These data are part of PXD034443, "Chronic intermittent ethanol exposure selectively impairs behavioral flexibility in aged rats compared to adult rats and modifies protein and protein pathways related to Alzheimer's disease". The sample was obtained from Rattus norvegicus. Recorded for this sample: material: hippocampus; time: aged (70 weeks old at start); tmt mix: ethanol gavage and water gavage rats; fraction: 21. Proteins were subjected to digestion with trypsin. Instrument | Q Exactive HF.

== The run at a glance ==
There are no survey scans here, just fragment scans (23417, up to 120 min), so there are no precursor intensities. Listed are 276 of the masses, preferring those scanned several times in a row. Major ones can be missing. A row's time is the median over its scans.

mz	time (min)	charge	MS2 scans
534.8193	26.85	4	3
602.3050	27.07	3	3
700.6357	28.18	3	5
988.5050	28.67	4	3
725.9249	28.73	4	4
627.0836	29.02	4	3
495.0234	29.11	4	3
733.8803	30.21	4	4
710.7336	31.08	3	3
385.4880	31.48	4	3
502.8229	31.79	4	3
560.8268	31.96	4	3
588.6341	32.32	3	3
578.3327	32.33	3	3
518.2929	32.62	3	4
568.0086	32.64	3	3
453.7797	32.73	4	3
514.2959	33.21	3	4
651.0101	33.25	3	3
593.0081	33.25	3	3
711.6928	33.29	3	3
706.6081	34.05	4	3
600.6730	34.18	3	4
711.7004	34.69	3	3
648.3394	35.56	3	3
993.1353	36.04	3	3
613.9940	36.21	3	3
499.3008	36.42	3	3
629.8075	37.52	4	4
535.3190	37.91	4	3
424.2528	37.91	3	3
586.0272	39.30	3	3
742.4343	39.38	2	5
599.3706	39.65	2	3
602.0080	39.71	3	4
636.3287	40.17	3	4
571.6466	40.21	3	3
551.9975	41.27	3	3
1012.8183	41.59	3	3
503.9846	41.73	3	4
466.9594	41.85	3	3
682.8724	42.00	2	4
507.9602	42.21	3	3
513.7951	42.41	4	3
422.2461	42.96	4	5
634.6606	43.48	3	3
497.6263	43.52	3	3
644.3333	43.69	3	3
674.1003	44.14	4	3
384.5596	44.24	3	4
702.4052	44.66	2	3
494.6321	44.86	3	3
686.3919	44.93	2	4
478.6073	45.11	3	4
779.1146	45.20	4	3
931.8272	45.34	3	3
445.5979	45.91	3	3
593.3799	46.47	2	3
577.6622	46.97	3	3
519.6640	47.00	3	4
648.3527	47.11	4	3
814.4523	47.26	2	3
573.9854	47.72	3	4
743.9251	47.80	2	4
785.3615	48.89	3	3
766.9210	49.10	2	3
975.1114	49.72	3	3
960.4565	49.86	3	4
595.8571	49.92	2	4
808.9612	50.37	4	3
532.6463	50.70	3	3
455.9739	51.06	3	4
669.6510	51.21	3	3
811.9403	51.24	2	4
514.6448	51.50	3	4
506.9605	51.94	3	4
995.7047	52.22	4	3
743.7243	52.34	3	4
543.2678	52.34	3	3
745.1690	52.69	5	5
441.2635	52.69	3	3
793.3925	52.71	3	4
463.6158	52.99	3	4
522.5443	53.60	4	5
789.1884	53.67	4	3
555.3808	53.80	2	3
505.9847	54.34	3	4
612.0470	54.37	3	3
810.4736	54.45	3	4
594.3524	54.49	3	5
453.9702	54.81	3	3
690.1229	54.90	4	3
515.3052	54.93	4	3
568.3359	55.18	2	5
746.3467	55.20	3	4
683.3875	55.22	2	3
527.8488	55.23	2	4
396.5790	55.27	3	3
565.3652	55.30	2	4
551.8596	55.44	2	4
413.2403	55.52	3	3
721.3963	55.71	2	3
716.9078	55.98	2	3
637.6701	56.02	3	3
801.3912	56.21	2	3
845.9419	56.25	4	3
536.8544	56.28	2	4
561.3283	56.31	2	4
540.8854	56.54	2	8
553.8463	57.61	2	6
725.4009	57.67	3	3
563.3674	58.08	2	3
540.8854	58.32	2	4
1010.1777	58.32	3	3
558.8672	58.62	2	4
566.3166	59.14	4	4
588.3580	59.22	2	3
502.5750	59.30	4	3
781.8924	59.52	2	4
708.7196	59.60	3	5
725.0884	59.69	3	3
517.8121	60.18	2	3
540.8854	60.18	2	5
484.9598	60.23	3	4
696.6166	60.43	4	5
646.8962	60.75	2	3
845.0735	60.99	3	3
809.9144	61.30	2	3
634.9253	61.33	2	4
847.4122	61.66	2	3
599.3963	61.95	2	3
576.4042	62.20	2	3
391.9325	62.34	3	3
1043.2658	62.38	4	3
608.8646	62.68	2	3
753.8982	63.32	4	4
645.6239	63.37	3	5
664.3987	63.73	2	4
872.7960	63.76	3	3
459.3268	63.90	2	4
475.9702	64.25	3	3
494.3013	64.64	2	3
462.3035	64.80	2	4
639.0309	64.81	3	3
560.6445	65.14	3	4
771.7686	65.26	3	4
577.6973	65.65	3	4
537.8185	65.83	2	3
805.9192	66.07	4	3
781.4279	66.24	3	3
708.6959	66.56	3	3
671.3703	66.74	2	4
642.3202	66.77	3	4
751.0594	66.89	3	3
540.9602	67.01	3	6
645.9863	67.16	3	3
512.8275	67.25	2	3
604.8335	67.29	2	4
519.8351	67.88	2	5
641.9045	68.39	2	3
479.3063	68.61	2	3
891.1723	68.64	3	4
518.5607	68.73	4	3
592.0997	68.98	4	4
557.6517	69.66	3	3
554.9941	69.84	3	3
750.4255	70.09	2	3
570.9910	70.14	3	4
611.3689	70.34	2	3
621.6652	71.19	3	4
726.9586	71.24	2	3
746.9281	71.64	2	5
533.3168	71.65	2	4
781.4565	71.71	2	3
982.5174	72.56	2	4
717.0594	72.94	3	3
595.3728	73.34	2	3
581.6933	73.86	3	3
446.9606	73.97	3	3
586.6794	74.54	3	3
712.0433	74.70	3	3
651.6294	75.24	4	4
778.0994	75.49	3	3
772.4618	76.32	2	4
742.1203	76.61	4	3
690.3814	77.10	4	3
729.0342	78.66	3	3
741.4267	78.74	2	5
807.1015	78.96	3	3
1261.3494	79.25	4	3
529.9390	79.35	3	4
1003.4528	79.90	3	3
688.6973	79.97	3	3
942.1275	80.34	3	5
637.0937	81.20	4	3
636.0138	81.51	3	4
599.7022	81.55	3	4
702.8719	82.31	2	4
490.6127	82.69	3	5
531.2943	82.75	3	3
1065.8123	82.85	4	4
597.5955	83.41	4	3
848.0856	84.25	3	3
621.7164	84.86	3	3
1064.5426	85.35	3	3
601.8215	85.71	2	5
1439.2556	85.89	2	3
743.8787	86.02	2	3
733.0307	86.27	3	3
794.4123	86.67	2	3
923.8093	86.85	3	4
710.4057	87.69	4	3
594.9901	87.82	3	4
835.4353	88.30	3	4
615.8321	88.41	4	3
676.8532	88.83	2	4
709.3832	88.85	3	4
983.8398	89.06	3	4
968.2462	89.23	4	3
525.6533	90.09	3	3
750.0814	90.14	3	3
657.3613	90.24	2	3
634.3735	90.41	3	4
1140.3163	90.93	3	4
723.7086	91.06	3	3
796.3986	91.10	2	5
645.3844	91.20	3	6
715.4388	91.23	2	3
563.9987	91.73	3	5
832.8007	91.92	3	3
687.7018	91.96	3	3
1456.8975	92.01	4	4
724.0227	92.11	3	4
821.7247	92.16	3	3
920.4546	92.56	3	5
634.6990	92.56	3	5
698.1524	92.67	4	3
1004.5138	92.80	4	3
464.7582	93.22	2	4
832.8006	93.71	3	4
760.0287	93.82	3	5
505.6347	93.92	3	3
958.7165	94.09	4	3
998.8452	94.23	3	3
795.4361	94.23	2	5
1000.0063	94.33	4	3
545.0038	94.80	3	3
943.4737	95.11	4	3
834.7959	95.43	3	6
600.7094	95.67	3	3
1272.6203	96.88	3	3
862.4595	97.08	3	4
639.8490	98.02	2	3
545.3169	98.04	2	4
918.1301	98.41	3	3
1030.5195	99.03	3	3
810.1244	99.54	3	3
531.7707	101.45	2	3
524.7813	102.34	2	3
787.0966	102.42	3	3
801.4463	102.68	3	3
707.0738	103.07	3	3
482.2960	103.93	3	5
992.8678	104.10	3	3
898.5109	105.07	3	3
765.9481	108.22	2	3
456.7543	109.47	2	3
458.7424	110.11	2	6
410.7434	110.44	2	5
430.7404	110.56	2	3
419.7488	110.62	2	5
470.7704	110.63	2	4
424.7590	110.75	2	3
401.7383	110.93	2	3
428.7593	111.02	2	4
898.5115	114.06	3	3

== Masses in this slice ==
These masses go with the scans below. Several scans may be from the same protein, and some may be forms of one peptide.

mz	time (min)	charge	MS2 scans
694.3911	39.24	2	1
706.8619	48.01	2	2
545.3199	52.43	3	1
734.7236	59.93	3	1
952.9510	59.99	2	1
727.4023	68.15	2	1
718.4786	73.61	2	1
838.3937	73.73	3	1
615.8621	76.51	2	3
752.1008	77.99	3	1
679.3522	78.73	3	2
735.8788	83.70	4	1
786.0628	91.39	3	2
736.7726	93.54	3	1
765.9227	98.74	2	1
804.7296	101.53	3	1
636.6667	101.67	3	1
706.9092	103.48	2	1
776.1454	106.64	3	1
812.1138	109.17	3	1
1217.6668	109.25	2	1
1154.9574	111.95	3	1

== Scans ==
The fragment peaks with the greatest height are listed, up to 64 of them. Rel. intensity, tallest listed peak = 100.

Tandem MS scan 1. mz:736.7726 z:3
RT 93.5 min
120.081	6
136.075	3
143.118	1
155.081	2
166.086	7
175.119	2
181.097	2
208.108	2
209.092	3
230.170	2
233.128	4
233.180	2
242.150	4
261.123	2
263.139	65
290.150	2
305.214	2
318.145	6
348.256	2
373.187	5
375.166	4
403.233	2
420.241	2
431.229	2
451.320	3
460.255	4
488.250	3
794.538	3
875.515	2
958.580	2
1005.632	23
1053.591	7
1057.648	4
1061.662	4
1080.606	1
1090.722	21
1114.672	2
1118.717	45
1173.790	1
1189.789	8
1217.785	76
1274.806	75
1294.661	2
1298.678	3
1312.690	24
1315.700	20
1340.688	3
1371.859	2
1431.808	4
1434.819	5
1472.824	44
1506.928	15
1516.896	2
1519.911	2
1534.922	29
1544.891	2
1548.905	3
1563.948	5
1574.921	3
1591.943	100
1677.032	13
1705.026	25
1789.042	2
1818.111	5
Peptide candidates:
* [TMTpro]-K[TMTpro]GPNIVGPYGILQPF (confident)
From: NADH-ubiquinone oxidoreductase chain 1 (Mt-nd1, P03889)
Assigned peaks: F immonium = 120.081; Y immonium = 136.075; int(GP) = 155.081; y1 = 166.086; int(PY-CO) = 233.128; int(LQ) = 242.150; int(PY) = 261.123; y2 = 263.139; tag ion = 305.214; int(GPY) = 318.145; y3-H2O = 373.187; int(GPYG) = 375.166; int(PYGI) = 431.229; b2 = 794.538; b4 = 1005.632; a5 = 1090.722; b5 = 1118.717; a6 = 1189.789; b6 = 1217.785; b7 = 1274.806; b8 = 1371.859; a9 = 1506.928; b9 = 1534.922; a10 = 1563.948; b10-NH3 = 1574.921; b10 = 1591.943; a11 = 1677.032; b11 = 1705.026; b12 = 1818.111

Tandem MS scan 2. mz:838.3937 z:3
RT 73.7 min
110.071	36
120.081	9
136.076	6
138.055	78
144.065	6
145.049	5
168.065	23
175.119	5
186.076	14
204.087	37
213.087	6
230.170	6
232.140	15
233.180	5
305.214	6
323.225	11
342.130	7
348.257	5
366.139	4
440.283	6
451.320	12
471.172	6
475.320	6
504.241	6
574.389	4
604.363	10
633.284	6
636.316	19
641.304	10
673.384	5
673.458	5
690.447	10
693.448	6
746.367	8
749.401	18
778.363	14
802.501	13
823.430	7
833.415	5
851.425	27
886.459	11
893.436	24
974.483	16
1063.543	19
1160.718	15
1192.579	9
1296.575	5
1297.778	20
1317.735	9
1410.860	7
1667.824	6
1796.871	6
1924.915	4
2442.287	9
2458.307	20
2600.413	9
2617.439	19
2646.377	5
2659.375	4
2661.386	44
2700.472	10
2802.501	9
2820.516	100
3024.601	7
Peptide candidates:
* [TMTpro]-AVESC[Carbamidomethyl]PDEEEGIFLEAEER (confident)
From: Rho/Rac guanine nucleotide exchange factor 18 (Arhgef18, A0A8I5ZLL3)
Assigned peaks: F immonium = 120.081; y1 = 175.119; tag ion = 305.214; a1 = 348.257; b2 = 475.320; y4 = 504.241; b3 = 604.363; y5 = 633.284; b4-H2O = 673.384; y6 = 746.367; a5 = 823.430; b5-H2O = 833.415; b5 = 851.425; y7 = 893.436; y9 = 1063.543; y10 = 1192.579

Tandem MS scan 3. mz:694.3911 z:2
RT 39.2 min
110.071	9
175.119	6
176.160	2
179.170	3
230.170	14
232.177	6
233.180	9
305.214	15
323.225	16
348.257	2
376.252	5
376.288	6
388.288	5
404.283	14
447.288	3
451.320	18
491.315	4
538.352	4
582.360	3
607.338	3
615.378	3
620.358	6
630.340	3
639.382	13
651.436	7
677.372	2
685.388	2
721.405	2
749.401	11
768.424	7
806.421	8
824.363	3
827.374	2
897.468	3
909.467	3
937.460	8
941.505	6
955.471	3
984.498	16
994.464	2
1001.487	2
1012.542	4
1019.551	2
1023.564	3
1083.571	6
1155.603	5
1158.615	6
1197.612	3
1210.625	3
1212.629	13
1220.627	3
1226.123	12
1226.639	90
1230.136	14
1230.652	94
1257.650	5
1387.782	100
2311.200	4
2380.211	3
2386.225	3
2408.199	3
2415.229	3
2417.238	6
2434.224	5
Peptide candidates:
* [TMTpro]-VSEEGMK[TMTpro] (confident)
From: Tyrosine-protein phosphatase non-receptor type 23 (Ptpn23, F1M951)
Assigned peaks: tag ion = 305.214; a1 = 376.288; b1 = 404.283; y1 = 451.320; b2 = 491.315; y2 = 582.360; b3 = 620.358; y3 = 639.382; prec-H2O 2+ = 685.388; a4 = 721.405; b4 = 749.401; y4 = 768.424; b5 = 806.421; y5 = 897.468; a6 = 909.467; b6 = 937.460; y6 = 984.498; prec = 1387.782

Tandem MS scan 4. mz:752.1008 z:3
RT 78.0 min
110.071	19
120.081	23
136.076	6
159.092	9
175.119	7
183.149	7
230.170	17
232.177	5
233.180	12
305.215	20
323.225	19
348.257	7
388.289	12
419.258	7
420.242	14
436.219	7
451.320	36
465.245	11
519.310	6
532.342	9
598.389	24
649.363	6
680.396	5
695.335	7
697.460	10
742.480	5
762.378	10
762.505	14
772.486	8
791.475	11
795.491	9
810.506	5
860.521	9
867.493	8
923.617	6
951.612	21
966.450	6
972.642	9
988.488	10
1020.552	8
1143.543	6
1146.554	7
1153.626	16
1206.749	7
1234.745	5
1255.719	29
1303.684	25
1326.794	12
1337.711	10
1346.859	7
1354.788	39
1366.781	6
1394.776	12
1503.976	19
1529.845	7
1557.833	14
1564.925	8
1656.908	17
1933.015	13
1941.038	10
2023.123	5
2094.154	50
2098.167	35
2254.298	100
Peptide candidates:
* [TMTpro]-DVK[TMTpro]PWC[Carbamidomethyl]YVFK[TMTpro] (confident)
From: Tissue-type plasminogen activator (Plat, P19637)
Assigned peaks: F immonium = 120.081; Y immonium = 136.076; W immonium = 159.092; tag ion = 305.215; b1 = 420.242; y1 = 451.320; b2 = 519.310; y2 = 598.389; y3 = 697.460; y4 = 860.521; a3 = 923.617; b3 = 951.612; y5 = 1020.552; a5 = 1206.749; b5 = 1234.745; y7 = 1303.684; a6 = 1366.781; b6 = 1394.776; a7 = 1529.845; b7 = 1557.833; b8 = 1656.908; prec = 2254.298

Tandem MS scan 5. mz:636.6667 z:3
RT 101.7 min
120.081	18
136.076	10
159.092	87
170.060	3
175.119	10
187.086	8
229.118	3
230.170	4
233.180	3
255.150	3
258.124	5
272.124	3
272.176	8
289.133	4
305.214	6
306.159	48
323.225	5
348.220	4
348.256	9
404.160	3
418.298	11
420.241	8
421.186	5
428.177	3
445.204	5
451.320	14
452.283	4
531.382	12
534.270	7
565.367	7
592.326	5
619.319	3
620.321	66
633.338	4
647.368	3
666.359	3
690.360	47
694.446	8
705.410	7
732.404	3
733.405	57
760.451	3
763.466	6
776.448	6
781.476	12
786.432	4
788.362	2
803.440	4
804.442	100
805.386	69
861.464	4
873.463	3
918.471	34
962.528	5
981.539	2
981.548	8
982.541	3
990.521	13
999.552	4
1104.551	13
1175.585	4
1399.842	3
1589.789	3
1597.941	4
Peptide candidates:
* [TMTpro]-DAELAWIDGVLDMR (confident)
From: Cleavage and polyadenylation specificity factor subunit 2 (Cpsf2, A0A0G2KA08)
Assigned peaks: W immonium = 159.092; y1 = 175.119; int(ID) = 229.118; int(AW) = 258.124; int(DGV) = 272.124; y2-NH3 = 289.133; tag ion = 305.214; y2 = 306.159; y3-NH3 = 404.160; b1 = 420.241; y3 = 421.186; y4 = 534.270; a3 = 592.326; b3 = 620.321; y5 = 633.338; y6 = 690.360; a4 = 705.410; b4 = 733.405; a5 = 776.448; b5-H2O = 786.432; y7-NH3 = 788.362; b5 = 804.442; y7 = 805.386; y8 = 918.471; a6 = 962.528; b6 = 990.521; y9 = 1104.551; y10 = 1175.585

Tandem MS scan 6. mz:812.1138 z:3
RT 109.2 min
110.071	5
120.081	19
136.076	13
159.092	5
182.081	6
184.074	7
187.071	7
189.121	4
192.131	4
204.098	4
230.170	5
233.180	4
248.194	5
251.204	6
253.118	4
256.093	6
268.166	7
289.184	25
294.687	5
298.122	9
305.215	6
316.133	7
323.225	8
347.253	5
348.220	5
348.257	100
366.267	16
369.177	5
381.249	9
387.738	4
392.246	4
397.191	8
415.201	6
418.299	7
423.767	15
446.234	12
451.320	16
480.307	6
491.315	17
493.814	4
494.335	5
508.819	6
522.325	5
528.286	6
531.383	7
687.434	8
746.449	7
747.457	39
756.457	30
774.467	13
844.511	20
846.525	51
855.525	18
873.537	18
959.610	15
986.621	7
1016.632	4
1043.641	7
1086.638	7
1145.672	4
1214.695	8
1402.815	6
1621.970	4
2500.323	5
Peptide candidates:
* [TMTpro]-LISEVIGESLGIPMSVLMGAN (fairly confident)
From: Glycerol-3-phosphate dehydrogenase [NAD(+)], cytoplasmic (Gpd1, O35077)
Assigned peaks: y2-NH3 = 187.071; y2 = 204.098; int(GIP) = 268.166; int(PMS-H2O) = 298.122; tag ion = 305.215; int(PMS) = 316.133; int(LGIP) = 381.249; int(PMSV) = 415.201; b1 = 418.299; int(PMSVL) = 528.286; b2 = 531.383; b4 = 747.457; b5 = 846.525; b6 = 959.610; b7 = 1016.632; b8 = 1145.672; b9-H2O = 1214.695; b11 = 1402.815

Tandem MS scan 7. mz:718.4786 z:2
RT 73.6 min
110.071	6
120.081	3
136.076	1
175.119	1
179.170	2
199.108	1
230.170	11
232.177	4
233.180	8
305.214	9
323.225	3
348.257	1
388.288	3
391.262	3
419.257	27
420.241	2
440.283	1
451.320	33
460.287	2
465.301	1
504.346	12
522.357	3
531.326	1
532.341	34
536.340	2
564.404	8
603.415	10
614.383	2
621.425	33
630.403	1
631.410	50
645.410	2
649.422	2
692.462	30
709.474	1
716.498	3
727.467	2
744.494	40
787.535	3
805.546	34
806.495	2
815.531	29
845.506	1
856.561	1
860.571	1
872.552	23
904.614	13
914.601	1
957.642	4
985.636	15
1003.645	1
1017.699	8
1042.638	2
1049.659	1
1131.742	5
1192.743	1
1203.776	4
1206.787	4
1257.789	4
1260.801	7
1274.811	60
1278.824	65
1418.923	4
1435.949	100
Peptide candidates:
* [TMTpro]-NLVLAGIK[TMTpro] (confident)
From: Ubiquitin-like modifier activating enzyme 6 (Uba6, A0ABK0LTY5)
Assigned peaks: tag ion = 305.214; a1 = 391.262; b1 = 419.257; y1 = 451.320; a2 = 504.346; b2 = 532.341; y2 = 564.404; a3 = 603.415; b3-NH3 = 614.383; y3 = 621.425; b3 = 631.410; y4 = 692.462; prec-H2O 2+ = 709.474; a4 = 716.498; b4-NH3 = 727.467; b4 = 744.494; a5 = 787.535; y5 = 805.546; b5 = 815.531; b6 = 872.552; y6 = 904.614; a7 = 957.642; b7 = 985.636; y7 = 1017.699; prec = 1435.949

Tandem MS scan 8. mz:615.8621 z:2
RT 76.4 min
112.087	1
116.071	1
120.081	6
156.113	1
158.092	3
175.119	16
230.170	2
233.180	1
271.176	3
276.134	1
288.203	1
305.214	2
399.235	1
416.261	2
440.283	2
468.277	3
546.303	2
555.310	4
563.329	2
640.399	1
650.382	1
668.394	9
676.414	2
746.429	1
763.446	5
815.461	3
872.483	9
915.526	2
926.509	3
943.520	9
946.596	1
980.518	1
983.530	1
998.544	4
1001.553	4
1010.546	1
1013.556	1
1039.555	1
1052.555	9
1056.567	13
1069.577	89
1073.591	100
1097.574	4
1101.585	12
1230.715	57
Peptide candidates:
* [TMTpro]-YSLFGALR (confident)
From: NADH-ubiquinone oxidoreductase chain 1 (Mt-nd1, P03889)
Assigned peaks: R-NH3 immonium = 112.087; F immonium = 120.081; y1-NH3 = 158.092; y1 = 175.119; y2-NH3 = 271.176; int(FGA) = 276.134; y2 = 288.203; tag ion = 305.214; y4-NH3 = 399.235; y4 = 416.261; a1 = 440.283; b1 = 468.277; y5-NH3 = 546.303; b2 = 555.310; y5 = 563.329; a3 = 640.399; b3-H2O = 650.382; b3 = 668.394; y6 = 676.414; y7 = 763.446; b4 = 815.461; b5 = 872.483; a6 = 915.526; b6 = 943.520; prec = 1230.715

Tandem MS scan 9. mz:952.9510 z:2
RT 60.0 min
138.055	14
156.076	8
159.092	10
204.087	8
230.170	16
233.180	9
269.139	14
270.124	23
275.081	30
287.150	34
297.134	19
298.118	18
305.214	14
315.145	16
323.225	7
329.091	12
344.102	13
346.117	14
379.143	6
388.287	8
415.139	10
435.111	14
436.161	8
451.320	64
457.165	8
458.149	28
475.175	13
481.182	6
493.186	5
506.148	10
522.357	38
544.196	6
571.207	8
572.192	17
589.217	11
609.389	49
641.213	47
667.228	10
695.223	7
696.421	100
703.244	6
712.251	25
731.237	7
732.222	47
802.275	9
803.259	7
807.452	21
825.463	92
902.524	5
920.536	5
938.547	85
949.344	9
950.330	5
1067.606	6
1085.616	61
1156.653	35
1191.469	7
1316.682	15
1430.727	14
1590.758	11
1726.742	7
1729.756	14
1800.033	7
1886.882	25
Peptide candidates:
* QWC[Carbamidomethyl]NC[Carbamidomethyl]AFLESSAK[TMTpro] (confident)
From: Ras-related protein Rap-1A (Rap1a, P62836)
Assigned peaks: W immonium = 159.092; int(C[Carbamidomethyl]N) = 275.081; a2 = 287.150; b2-H2O = 297.134; b2-NH3 = 298.118; tag ion = 305.214; b2 = 315.145; int(NC[Carbamidomethyl]A) = 346.117; int(C[Carbamidomethyl]AF) = 379.143; int(C[Carbamidomethyl]NC[Carbamidomethyl]) = 435.111; y1 = 451.320; b3-H2O = 457.165; b3-NH3 = 458.149; b3 = 475.175; int(NC[Carbamidomethyl]AF) = 493.186; int(C[Carbamidomethyl]NC[Carbamidomethyl]A) = 506.148; y2 = 522.357; b4-H2O = 571.207; b4-NH3 = 572.192; b4 = 589.217; y3 = 609.389; y4 = 696.421; b5-H2O = 731.237; b5-NH3 = 732.222; b6-H2O = 802.275; b6-NH3 = 803.259; y5-H2O = 807.452; y5 = 825.463; y6-H2O = 920.536; y6 = 938.547; b7-H2O = 949.344; b7-NH3 = 950.330; y7-H2O = 1067.606; y7 = 1085.616; y8 = 1156.653; b9-H2O = 1191.469; y9 = 1316.682; y10 = 1430.727; y11 = 1590.758

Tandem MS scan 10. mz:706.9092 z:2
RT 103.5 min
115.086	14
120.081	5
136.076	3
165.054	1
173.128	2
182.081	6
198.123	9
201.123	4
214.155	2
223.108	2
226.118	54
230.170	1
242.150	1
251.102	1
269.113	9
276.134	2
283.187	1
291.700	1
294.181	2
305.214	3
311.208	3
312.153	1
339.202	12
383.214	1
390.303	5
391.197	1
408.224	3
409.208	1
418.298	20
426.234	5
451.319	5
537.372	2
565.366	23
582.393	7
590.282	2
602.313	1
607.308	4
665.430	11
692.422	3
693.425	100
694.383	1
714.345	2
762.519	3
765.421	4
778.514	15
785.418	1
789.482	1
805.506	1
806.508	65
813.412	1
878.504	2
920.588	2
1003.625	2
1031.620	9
Peptide candidates:
* [TMTpro]-LFQIPQISY (confident)
From: Metabotropic glutamate receptor 2 (Grm2, P31421) (or a close relative)
Assigned peaks: F immonium = 120.081; Y immonium = 136.076; int(IS-CO) = 173.128; y1 = 182.081; int(PQ-CO) = 198.123; int(IS) = 201.123; int(QI-CO) = 214.155; int(PQ) = 226.118; int(QI) = 242.150; y2-H2O = 251.102; y2 = 269.113; int(FQ) = 276.134; tag ion = 305.214; int(QIP) = 339.202; a1 = 390.303; b1 = 418.298; int(PQIS) = 426.234; a2 = 537.372; b2 = 565.366; y5-NH3 = 590.282; y5 = 607.308; a3 = 665.430; b3 = 693.425; a4 = 778.514; b4-NH3 = 789.482; b4 = 806.508; a6 = 1003.625; b6 = 1031.620

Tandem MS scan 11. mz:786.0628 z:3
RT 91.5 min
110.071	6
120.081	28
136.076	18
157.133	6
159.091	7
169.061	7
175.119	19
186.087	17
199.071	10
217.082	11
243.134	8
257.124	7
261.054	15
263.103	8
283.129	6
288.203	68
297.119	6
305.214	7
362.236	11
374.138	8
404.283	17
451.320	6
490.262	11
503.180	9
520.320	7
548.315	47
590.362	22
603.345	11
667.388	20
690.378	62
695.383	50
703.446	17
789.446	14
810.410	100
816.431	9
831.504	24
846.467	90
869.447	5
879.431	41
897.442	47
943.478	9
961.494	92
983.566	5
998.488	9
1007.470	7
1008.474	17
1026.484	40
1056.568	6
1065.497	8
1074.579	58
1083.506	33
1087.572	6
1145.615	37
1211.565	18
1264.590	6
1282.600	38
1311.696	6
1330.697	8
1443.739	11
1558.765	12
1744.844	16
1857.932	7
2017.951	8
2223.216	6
Peptide candidates:
* [TMTpro]-GWFDSEGQALDGVSISDLR (confident)
From: Replication protein A subunit (Rpa1, A0A0G2KAT3)
Assigned peaks: F immonium = 120.081; W immonium = 159.091; y1 = 175.119; int(GQ) = 186.087; int(SE-H2O) = 199.071; int(SE) = 217.082; int(GQA) = 257.124; int(FD) = 263.103; y2 = 288.203; tag ion = 305.214; b1 = 362.236; y4 = 490.262; a2 = 520.320; b2 = 548.315; y5 = 603.345; a3 = 667.388; y6 = 690.378; b3 = 695.383; y7 = 789.446; b4 = 810.410; y8 = 846.467; a5 = 869.447; b5-H2O = 879.431; b5 = 897.442; y9-H2O = 943.478; y9 = 961.494; a6 = 998.488; b6-H2O = 1008.474; b6 = 1026.484; y10-H2O = 1056.568; b7-H2O = 1065.497; y10 = 1074.579; b7 = 1083.506; y11 = 1145.615; b8 = 1211.565; b9-H2O = 1264.590; b9 = 1282.600; y13 = 1330.697

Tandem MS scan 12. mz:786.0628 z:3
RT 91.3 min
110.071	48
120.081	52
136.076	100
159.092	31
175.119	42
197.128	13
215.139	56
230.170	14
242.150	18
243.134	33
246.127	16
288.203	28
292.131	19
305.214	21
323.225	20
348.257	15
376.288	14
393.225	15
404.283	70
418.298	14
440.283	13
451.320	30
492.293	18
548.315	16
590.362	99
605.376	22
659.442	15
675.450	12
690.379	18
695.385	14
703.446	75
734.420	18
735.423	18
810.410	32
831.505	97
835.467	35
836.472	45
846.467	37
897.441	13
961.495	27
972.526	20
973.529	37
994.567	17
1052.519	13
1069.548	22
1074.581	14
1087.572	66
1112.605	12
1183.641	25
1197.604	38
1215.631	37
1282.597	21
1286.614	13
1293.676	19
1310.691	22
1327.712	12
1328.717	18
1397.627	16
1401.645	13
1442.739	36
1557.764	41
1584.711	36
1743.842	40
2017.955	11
The same precursor as scan 11 and at about the same time. Shared peaks include scan 11's b5, b9, y1, y2, y6, y8, y9 and y10.
Peptide candidates:
* [TMTpro]-GWFDSEGQALDGVSISDLR (confident)
From: Replication protein A subunit (Rpa1, A0A0G2KAT3)
Assigned peaks: F immonium = 120.081; W immonium = 159.092; y1 = 175.119; y2 = 288.203; tag ion = 305.214; b2 = 548.315; y6 = 690.379; b3 = 695.385; b4 = 810.410; y8 = 846.467; b5 = 897.441; y9 = 961.495; y10 = 1074.581; b9 = 1282.597

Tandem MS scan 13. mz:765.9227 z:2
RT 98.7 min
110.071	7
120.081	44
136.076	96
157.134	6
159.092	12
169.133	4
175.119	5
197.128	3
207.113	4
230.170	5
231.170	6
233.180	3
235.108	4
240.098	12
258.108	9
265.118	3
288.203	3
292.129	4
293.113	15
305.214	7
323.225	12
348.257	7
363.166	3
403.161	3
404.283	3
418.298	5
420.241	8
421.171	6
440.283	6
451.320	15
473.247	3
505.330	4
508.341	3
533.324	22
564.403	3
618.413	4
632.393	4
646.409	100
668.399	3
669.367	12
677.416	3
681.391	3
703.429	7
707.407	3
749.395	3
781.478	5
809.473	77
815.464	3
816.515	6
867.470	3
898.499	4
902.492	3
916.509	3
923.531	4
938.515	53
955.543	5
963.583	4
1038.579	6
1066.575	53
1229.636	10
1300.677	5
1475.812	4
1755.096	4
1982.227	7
Peptide candidates:
* [TMTpro]-DLLYEQYAIV (confident)
From: Cleavage and polyadenylation specificity factor subunit 2 (Cpsf2, A0A0G2KA08)
Assigned peaks: Y immonium = 136.076; int(YA-CO) = 207.113; y2 = 231.170; int(YA) = 235.108; int(EQ-H2O) = 240.098; int(EQ) = 258.108; int(YE-CO) = 265.118; int(QY) = 292.129; int(YE) = 293.113; tag ion = 305.214; int(QYA) = 363.166; int(YEQ-H2O) = 403.161; b1 = 420.241; int(YEQ) = 421.171; a2 = 505.330; b2 = 533.324; a3 = 618.413; b3 = 646.409; a4 = 781.478; b4 = 809.473; b5 = 938.515; a6 = 1038.579; b6 = 1066.575; b7 = 1229.636; b8 = 1300.677

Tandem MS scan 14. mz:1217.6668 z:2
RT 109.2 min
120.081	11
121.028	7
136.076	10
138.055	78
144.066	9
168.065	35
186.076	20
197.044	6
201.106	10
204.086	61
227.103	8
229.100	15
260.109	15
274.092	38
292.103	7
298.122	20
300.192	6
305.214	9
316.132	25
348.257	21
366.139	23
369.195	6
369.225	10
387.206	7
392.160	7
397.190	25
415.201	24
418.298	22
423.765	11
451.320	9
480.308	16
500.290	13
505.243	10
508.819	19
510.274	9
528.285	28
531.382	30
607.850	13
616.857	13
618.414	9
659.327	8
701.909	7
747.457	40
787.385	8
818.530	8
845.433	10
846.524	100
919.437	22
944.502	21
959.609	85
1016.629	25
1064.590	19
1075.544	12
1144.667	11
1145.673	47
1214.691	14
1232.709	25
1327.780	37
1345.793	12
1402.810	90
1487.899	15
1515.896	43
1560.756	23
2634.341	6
The same neutral mass as scan 6, at another charge and at about the same time. The peaks in common include scan 6's b1, b2, b4, b5, b6, b7, b8 and b11.
Peptide candidates:
* [TMTpro]-LISEVIGESLGIPMSVLMGAN (confident)
From: Glycerol-3-phosphate dehydrogenase [NAD(+)], cytoplasmic (Gpd1, O35077)
Assigned peaks: int(PM-CO) = 201.106; int(PM) = 229.100; int(PMS-H2O) = 298.122; int(SVL) = 300.192; tag ion = 305.214; int(PMS) = 316.132; y4 = 392.160; int(PMSV) = 415.201; b1 = 418.298; y5 = 505.243; int(PMSVL) = 528.285; b2 = 531.382; b3 = 618.414; int(PMSVLM) = 659.327; b4 = 747.457; a5 = 818.530; b5 = 846.524; y9 = 919.437; b6 = 959.609; b7 = 1016.629; b8 = 1145.673; b9-H2O = 1214.691; b9 = 1232.709; b10-H2O = 1327.780; b10 = 1345.793; b11 = 1402.810; a12 = 1487.899; b12 = 1515.896

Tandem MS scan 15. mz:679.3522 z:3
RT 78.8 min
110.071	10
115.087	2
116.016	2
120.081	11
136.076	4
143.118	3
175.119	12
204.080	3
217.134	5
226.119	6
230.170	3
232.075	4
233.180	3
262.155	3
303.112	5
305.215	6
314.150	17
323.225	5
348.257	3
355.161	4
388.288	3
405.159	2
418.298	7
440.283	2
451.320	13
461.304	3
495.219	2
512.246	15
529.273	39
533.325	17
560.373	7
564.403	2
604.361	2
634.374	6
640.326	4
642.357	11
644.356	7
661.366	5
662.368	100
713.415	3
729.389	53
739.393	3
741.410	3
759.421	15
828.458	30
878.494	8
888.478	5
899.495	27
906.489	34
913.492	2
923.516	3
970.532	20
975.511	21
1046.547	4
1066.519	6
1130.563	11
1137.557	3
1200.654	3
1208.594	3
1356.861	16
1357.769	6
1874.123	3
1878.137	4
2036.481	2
Peptide candidates:
* [TMTpro]-LDEPFC[Carbamidomethyl]AAVSIPQER (confident)
From: von Willebrand factor A domain containing 5B2 (Vwa5b2, D4A7U5)
Assigned peaks: F immonium = 120.081; y1 = 175.119; int(C[Carbamidomethyl]A-CO) = 204.080; int(PQ) = 226.119; int(C[Carbamidomethyl]A) = 232.075; int(C[Carbamidomethyl]AA) = 303.112; tag ion = 305.215; int(PQE) = 355.161; int(PFC[Carbamidomethyl]) = 405.159; b1 = 418.298; y4-NH3 = 512.246; y4 = 529.273; b2 = 533.325; a3 = 634.374; y5 = 642.357; b3-H2O = 644.356; b3 = 662.368; y6 = 729.389; b4-H2O = 741.410; b4 = 759.421; y7 = 828.458; a5 = 878.494; b5-H2O = 888.478; y8 = 899.495; b5 = 906.489; y9 = 970.532; b6 = 1066.519; y10 = 1130.563; b7 = 1137.557; b8 = 1208.594

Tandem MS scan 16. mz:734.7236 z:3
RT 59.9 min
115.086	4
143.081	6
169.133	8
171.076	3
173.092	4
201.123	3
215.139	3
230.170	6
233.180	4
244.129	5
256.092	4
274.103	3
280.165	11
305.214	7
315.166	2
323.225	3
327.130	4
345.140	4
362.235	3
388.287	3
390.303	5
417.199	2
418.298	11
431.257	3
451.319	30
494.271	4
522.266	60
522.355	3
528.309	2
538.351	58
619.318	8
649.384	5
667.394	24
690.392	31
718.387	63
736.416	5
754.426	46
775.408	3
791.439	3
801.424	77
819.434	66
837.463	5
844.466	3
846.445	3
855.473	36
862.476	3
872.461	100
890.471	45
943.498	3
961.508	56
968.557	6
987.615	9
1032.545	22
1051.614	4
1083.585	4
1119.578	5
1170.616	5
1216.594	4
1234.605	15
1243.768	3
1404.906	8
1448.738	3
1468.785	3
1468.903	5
Peptide candidates:
* [TMTpro]-GC[Carbamidomethyl]PVTAAASDLTSESK[TMTpro] (confident)
From: Holocytochrome c-type synthase (Hccs, D3ZL85)
Assigned peaks: int(AA-CO) = 115.086; int(AA) = 143.081; int(TA) = 173.092; int(VT) = 201.123; int(LT) = 215.139; int(TAA) = 244.129; int(ASD-H2O) = 256.092; int(ASD) = 274.103; tag ion = 305.214; int(TAAA) = 315.166; int(AASD) = 345.140; b1 = 362.235; int(SDLT) = 417.199; y1 = 451.319; a2 = 494.271; b2 = 522.266; y2 = 538.351; b3 = 619.318; y3-H2O = 649.384; y3 = 667.394; a4 = 690.392; b4 = 718.387; y4-H2O = 736.416; y4 = 754.426; a5 = 791.439; b5-H2O = 801.424; b5 = 819.434; y5-H2O = 837.463; y5 = 855.473; a6 = 862.476; b6-H2O = 872.461; b6 = 890.471; b7-H2O = 943.498; b7 = 961.508; y6 = 968.557; b8 = 1032.545; y7 = 1083.585; b9 = 1119.578; y8 = 1170.616; b10-H2O = 1216.594; b10 = 1234.605; b12 = 1448.738

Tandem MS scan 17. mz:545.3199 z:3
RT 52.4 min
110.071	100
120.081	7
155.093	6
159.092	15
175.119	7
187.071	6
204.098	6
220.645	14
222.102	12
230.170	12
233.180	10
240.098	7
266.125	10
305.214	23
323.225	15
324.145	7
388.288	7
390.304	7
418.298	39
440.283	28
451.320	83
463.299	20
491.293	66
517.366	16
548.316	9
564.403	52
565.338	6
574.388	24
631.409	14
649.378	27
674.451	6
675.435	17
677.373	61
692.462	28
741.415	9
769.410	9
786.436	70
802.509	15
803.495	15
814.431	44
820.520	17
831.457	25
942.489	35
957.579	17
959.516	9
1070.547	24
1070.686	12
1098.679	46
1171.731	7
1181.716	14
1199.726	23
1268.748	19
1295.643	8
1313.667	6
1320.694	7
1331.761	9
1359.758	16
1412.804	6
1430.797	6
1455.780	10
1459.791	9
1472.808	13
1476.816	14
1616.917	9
Peptide candidates:
* [TMTpro]-WWHQQIK[TMTpro] (confident)
From: leucine--tRNA ligase (Lars2, A0A8I5ZU78)
Assigned peaks: H immonium = 110.071; W immonium = 159.092; int(HQ) = 266.125; tag ion = 305.214; int(WH) = 324.145; y1 = 451.320; a1 = 463.299; b1 = 491.293; y2 = 564.403; a2 = 649.378; y3-H2O = 674.451; y3-NH3 = 675.435; b2 = 677.373; y3 = 692.462; a3 = 786.436; y4-H2O = 802.509; y4-NH3 = 803.495; b3 = 814.431; y4 = 820.520; b4 = 942.489; y5 = 957.579; b5 = 1070.547

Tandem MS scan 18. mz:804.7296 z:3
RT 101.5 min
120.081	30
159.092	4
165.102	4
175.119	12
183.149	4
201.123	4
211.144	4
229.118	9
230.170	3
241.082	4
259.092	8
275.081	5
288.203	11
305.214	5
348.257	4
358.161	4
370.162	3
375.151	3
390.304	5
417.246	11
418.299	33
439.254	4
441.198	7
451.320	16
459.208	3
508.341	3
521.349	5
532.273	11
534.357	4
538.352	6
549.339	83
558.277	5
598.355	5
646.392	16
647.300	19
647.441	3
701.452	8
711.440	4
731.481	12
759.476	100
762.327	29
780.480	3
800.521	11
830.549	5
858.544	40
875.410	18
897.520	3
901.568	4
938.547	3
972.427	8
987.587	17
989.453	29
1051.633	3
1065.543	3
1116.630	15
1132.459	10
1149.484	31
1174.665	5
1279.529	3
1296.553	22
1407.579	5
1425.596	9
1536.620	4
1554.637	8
Peptide candidates:
* [TMTpro]-LMPLVEEFC[Carbamidomethyl]NLDDDELR (confident)
From: Cullin-associated NEDD8-dissociated protein 2 (Cand2, Q9R0L4)
Assigned peaks: F immonium = 120.081; y1 = 175.119; int(PL-CO) = 183.149; int(VE-CO) = 201.123; int(PL) = 211.144; int(VE) = 229.118; int(EE-H2O) = 241.082; int(EE) = 259.092; int(C[Carbamidomethyl]N) = 275.081; y2 = 288.203; tag ion = 305.214; int(VEE) = 358.161; a1 = 390.304; y3 = 417.246; b1 = 418.299; int(PLVE) = 439.254; a2 = 521.349; y4 = 532.273; b2 = 549.339; b3 = 646.392; y5 = 647.300; a4 = 731.481; b4 = 759.476; y6 = 762.327; a5 = 830.549; b5 = 858.544; y7 = 875.410; y8-NH3 = 972.427; b6 = 987.587; y8 = 989.453; b7 = 1116.630; y9-NH3 = 1132.459; y9 = 1149.484; y10-NH3 = 1279.529; y10 = 1296.553; y11-H2O = 1407.579; y11 = 1425.596; y12-H2O = 1536.620; y12 = 1554.637

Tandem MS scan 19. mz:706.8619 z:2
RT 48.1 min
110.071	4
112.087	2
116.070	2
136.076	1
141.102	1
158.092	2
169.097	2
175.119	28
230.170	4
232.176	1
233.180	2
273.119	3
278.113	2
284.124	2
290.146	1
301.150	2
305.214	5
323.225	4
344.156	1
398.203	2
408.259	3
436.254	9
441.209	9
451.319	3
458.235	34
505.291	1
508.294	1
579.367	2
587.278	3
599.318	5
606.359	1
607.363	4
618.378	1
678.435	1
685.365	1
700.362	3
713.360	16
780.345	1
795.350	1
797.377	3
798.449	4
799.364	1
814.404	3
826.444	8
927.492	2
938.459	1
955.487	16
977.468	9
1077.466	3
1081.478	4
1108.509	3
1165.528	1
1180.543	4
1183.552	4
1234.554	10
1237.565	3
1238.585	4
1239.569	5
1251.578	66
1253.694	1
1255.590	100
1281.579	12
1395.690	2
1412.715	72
Peptide candidates:
* [TMTpro]-MYNIEPADR (confident)
From: Ubiquitin-like modifier activating enzyme 6 (Uba6, A0ABK0LTY5)
Assigned peaks: R-NH3 immonium = 112.087; Y immonium = 136.076; y1-NH3 = 158.092; y1 = 175.119; y2-NH3 = 273.119; int(PAD) = 284.124; y2 = 290.146; tag ion = 305.214; y3-NH3 = 344.156; a1 = 408.259; b1 = 436.254; y4-NH3 = 441.209; y4 = 458.235; y5 = 587.278; b2 = 599.318; a3 = 685.365; y6 = 700.362; b3 = 713.360; y7-NH3 = 797.377; a4 = 798.449; y7 = 814.404; b4 = 826.444; a5 = 927.492; b5-NH3 = 938.459; b5 = 955.487; y8 = 977.468; prec = 1412.715

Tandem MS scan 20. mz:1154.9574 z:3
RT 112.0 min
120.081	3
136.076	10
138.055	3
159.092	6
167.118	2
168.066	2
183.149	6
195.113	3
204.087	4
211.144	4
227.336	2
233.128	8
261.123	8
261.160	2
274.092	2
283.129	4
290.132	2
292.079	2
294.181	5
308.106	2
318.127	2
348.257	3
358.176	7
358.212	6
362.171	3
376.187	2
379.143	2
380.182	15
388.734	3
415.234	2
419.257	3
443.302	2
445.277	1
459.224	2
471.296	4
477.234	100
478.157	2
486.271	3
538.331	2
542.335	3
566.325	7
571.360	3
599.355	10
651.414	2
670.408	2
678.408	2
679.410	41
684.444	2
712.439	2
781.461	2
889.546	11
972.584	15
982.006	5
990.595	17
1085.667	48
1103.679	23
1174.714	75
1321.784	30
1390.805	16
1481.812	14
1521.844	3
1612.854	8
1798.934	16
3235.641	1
Peptide candidates:
* [TMTpro]-NFLPLTLAFC[Carbamidomethyl]MWYISLPIFLAGIPPYT (confident)
From: NADH-ubiquinone oxidoreductase chain 1 (Mt-nd1, P03889)
Assigned peaks: F immonium = 120.081; Y immonium = 136.076; W immonium = 159.092; int(PP-CO) = 167.118; int(LP-CO) = 183.149; int(PP) = 195.113; int(LP) = 211.144; int(PY-CO) = 233.128; int(PY) = 261.123; int(FL) = 261.160; y2 = 283.129; int(MW-CO) = 290.132; int(C[Carbamidomethyl]M) = 292.079; int(FC[Carbamidomethyl]) = 308.106; int(MW) = 318.127; int(PPY) = 358.176; int(FLP) = 358.212; y3-H2O = 362.171; int(AFC[Carbamidomethyl]) = 379.143; y3 = 380.182; b1 = 419.257; int(IFLA) = 445.277; y4-H2O = 459.224; int(FLPL) = 471.296; y4 = 477.234; int(C[Carbamidomethyl]MW) = 478.157; a2 = 538.331; int(PIFLA) = 542.335; b2 = 566.325; int(PIFLAG) = 599.355; a3 = 651.414; b3 = 679.410; b5 = 889.546; b6-H2O = 972.584; b6 = 990.595; b7-H2O = 1085.667; b7 = 1103.679; b8 = 1174.714; b9 = 1321.784; b10 = 1481.812; b11 = 1612.854; b12 = 1798.934

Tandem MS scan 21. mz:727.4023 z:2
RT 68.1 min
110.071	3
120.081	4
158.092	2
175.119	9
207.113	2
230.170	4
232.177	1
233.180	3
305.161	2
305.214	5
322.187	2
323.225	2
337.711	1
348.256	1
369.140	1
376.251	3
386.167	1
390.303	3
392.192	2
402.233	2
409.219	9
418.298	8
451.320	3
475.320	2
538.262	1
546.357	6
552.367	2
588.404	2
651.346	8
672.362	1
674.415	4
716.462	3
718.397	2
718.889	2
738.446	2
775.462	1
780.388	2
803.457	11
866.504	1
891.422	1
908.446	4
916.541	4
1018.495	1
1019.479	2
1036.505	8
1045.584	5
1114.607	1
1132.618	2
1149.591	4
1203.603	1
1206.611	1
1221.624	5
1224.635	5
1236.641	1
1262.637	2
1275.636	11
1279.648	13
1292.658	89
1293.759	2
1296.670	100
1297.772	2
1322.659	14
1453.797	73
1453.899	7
Peptide candidates:
* [TMTpro]-LQQELESFR (confident)
From: Tyrosine-protein phosphatase non-receptor type 23 (Ptpn23, F1M951)
Assigned peaks: F immonium = 120.081; y1-NH3 = 158.092; y1 = 175.119; y2-NH3 = 305.161; tag ion = 305.214; y2 = 322.187; int(QQE) = 386.167; a1 = 390.303; y3-NH3 = 392.192; y3 = 409.219; b1 = 418.298; y4 = 538.262; b2 = 546.357; y5 = 651.346; b3 = 674.415; prec-H2O 2+ = 718.397; prec-NH3 2+ = 718.889; a4 = 775.462; y6 = 780.388; b4 = 803.457; y7-NH3 = 891.422; y7 = 908.446; b5 = 916.541; y8-H2O = 1018.495; y8-NH3 = 1019.479; y8 = 1036.505; b6 = 1045.584; b7-H2O = 1114.607; b7 = 1132.618; prec = 1453.797

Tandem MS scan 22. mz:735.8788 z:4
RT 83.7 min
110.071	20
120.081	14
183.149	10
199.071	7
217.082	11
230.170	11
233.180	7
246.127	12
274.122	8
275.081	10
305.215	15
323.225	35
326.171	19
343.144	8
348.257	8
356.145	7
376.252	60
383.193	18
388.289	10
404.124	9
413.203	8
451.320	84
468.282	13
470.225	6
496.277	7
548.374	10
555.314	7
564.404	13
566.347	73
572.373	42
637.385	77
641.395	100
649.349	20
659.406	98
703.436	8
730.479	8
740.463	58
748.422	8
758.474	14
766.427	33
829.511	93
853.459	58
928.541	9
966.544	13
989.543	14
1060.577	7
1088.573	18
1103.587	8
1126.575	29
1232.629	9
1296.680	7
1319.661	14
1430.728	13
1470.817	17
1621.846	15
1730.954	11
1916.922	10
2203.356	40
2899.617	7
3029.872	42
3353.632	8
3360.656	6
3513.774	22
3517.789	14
Peptide candidates:
* [TMTpro]-APVSVAC[Carbamidomethyl]GGESPLDGIC[Carbamidomethyl]LSEADK[TMTpro] (confident)
From: Transforming, acidic coiled-coil containing protein 1 (Tacc1, A0ABK0LGK2)
Assigned peaks: int(ES-H2O) = 199.071; int(ES) = 217.082; int(IC[Carbamidomethyl]-CO) = 246.127; int(IC[Carbamidomethyl]) = 274.122; int(C[Carbamidomethyl]GG) = 275.081; tag ion = 305.215; int(PLD) = 326.171; a1 = 348.257; b1 = 376.252; int(PLDG) = 383.193; int(C[Carbamidomethyl]GGE) = 404.124; int(SPLD) = 413.203; y1 = 451.320; int(PLDGI) = 496.277; y2 = 566.347; b3 = 572.373; y3 = 637.385; b4-H2O = 641.395; b4 = 659.406; a5 = 730.479; b5-H2O = 740.463; y4-H2O = 748.422; b5 = 758.474; y4 = 766.427; b6 = 829.511; y5 = 853.459; y6 = 966.544; b7 = 989.543; b9 = 1103.587; y7 = 1126.575; b10 = 1232.629; y9 = 1296.680; b11 = 1319.661; y12 = 1621.846

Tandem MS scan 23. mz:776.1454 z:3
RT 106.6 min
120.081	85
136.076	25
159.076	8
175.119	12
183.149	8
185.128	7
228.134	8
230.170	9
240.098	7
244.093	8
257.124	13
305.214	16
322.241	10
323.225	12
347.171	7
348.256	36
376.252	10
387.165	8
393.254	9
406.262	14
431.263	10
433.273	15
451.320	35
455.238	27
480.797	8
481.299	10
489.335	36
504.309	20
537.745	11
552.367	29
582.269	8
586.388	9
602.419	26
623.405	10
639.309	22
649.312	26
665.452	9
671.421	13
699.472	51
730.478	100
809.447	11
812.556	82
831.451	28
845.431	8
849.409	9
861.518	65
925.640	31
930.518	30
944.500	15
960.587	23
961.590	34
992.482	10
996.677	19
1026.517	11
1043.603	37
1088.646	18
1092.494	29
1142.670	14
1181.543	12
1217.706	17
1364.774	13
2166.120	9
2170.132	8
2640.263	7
Peptide candidates:
* [TMTpro]-AIPILLASTVLVC[Carbamidomethyl]GGLVGLR (confident)
From: Synaptic vesicle glycoprotein 2C (Sv2c, Q9Z2I6)
Assigned peaks: y1 = 175.119; int(GGL) = 228.134; tag ion = 305.214; a1 = 348.256; b1 = 376.252; b2 = 489.335; b3 = 586.388; y7 = 671.421; b4 = 699.472; b5 = 812.556; y8 = 831.451; b6 = 925.640; y9 = 930.518; b7 = 996.677; y10 = 1043.603; y11 = 1142.670

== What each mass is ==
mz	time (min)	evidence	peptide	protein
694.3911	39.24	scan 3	[TMTpro]-VSEEGMK[TMTpro]	Ptpn23
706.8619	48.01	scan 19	[TMTpro]-MYNIEPADR	Uba6
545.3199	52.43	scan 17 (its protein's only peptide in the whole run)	[TMTpro]-WWHQQIK[TMTpro]	Lars2 (rests on one peptide)
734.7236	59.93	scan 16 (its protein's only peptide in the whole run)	[TMTpro]-GC[Carbamidomethyl]PVTAAASDLTSESK[TMTpro]	Hccs (rests on one peptide)
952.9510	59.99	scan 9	QWC[Carbamidomethyl]NC[Carbamidomethyl]AFLESSAK[TMTpro]	Rap1a
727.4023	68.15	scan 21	[TMTpro]-LQQELESFR	Ptpn23
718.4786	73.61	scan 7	[TMTpro]-NLVLAGIK[TMTpro]	Uba6
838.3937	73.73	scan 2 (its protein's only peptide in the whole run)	[TMTpro]-AVESC[Carbamidomethyl]PDEEEGIFLEAEER	Arhgef18 (rests on one peptide)
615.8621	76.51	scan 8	[TMTpro]-YSLFGALR	Mt-nd1
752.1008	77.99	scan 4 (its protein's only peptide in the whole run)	[TMTpro]-DVK[TMTpro]PWC[Carbamidomethyl]YVFK[TMTpro]	Plat (rests on one peptide)
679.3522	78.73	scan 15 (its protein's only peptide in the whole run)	[TMTpro]-LDEPFC[Carbamidomethyl]AAVSIPQER	Vwa5b2 (rests on one peptide)
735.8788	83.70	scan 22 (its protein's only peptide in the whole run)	[TMTpro]-APVSVAC[Carbamidomethyl]GGESPLDGIC[Carbamidomethyl]LSEADK[TMTpro]	Tacc1 (rests on one peptide)
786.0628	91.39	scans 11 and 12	[TMTpro]-GWFDSEGQALDGVSISDLR	Rpa1
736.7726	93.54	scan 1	[TMTpro]-K[TMTpro]GPNIVGPYGILQPF	Mt-nd1
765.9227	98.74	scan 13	[TMTpro]-DLLYEQYAIV	Cpsf2
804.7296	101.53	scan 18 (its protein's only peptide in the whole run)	[TMTpro]-LMPLVEEFC[Carbamidomethyl]NLDDDELR	Cand2 (rests on one peptide)
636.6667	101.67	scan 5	[TMTpro]-DAELAWIDGVLDMR	Cpsf2
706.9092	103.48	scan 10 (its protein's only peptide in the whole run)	[TMTpro]-LFQIPQISY	Grm2 (or a close relative) (rests on one peptide)
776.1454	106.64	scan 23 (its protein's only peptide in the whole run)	[TMTpro]-AIPILLASTVLVC[Carbamidomethyl]GGLVGLR	Sv2c (rests on one peptide)
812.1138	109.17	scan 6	[TMTpro]-LISEVIGESLGIPMSVLMGAN	Gpd1
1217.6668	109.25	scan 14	[TMTpro]-LISEVIGESLGIPMSVLMGAN	Gpd1
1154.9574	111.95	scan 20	[TMTpro]-NFLPLTLAFC[Carbamidomethyl]MWYISLPIFLAGIPPYT	Mt-nd1

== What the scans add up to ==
- Scans 1, 8 and 20: 3 peptides of NADH-ubiquinone oxidoreductase chain 1 (Mt-nd1, P03889). These scans cover residues 35-49, 127-134 and 292-318 of its 318 residues.
- Scans 3 and 21: 2 peptides of Tyrosine-protein phosphatase non-receptor type 23 (Ptpn23, F1M951). These scans cover residues 135-141 and 1204-1212 of its 1666 residues.
- Scans 5 and 13: 2 peptides of Cleavage and polyadenylation specificity factor subunit 2 (Cpsf2, A0A0G2KA08). These scans cover residues 643-656 and 791-800 of its 800 residues.
- Scans 7 and 19: 2 peptides of Ubiquitin-like modifier activating enzyme 6 (Uba6, A0ABK0LTY5). These scans cover residues 343-350 and 1136-1144 of its 1317 residues.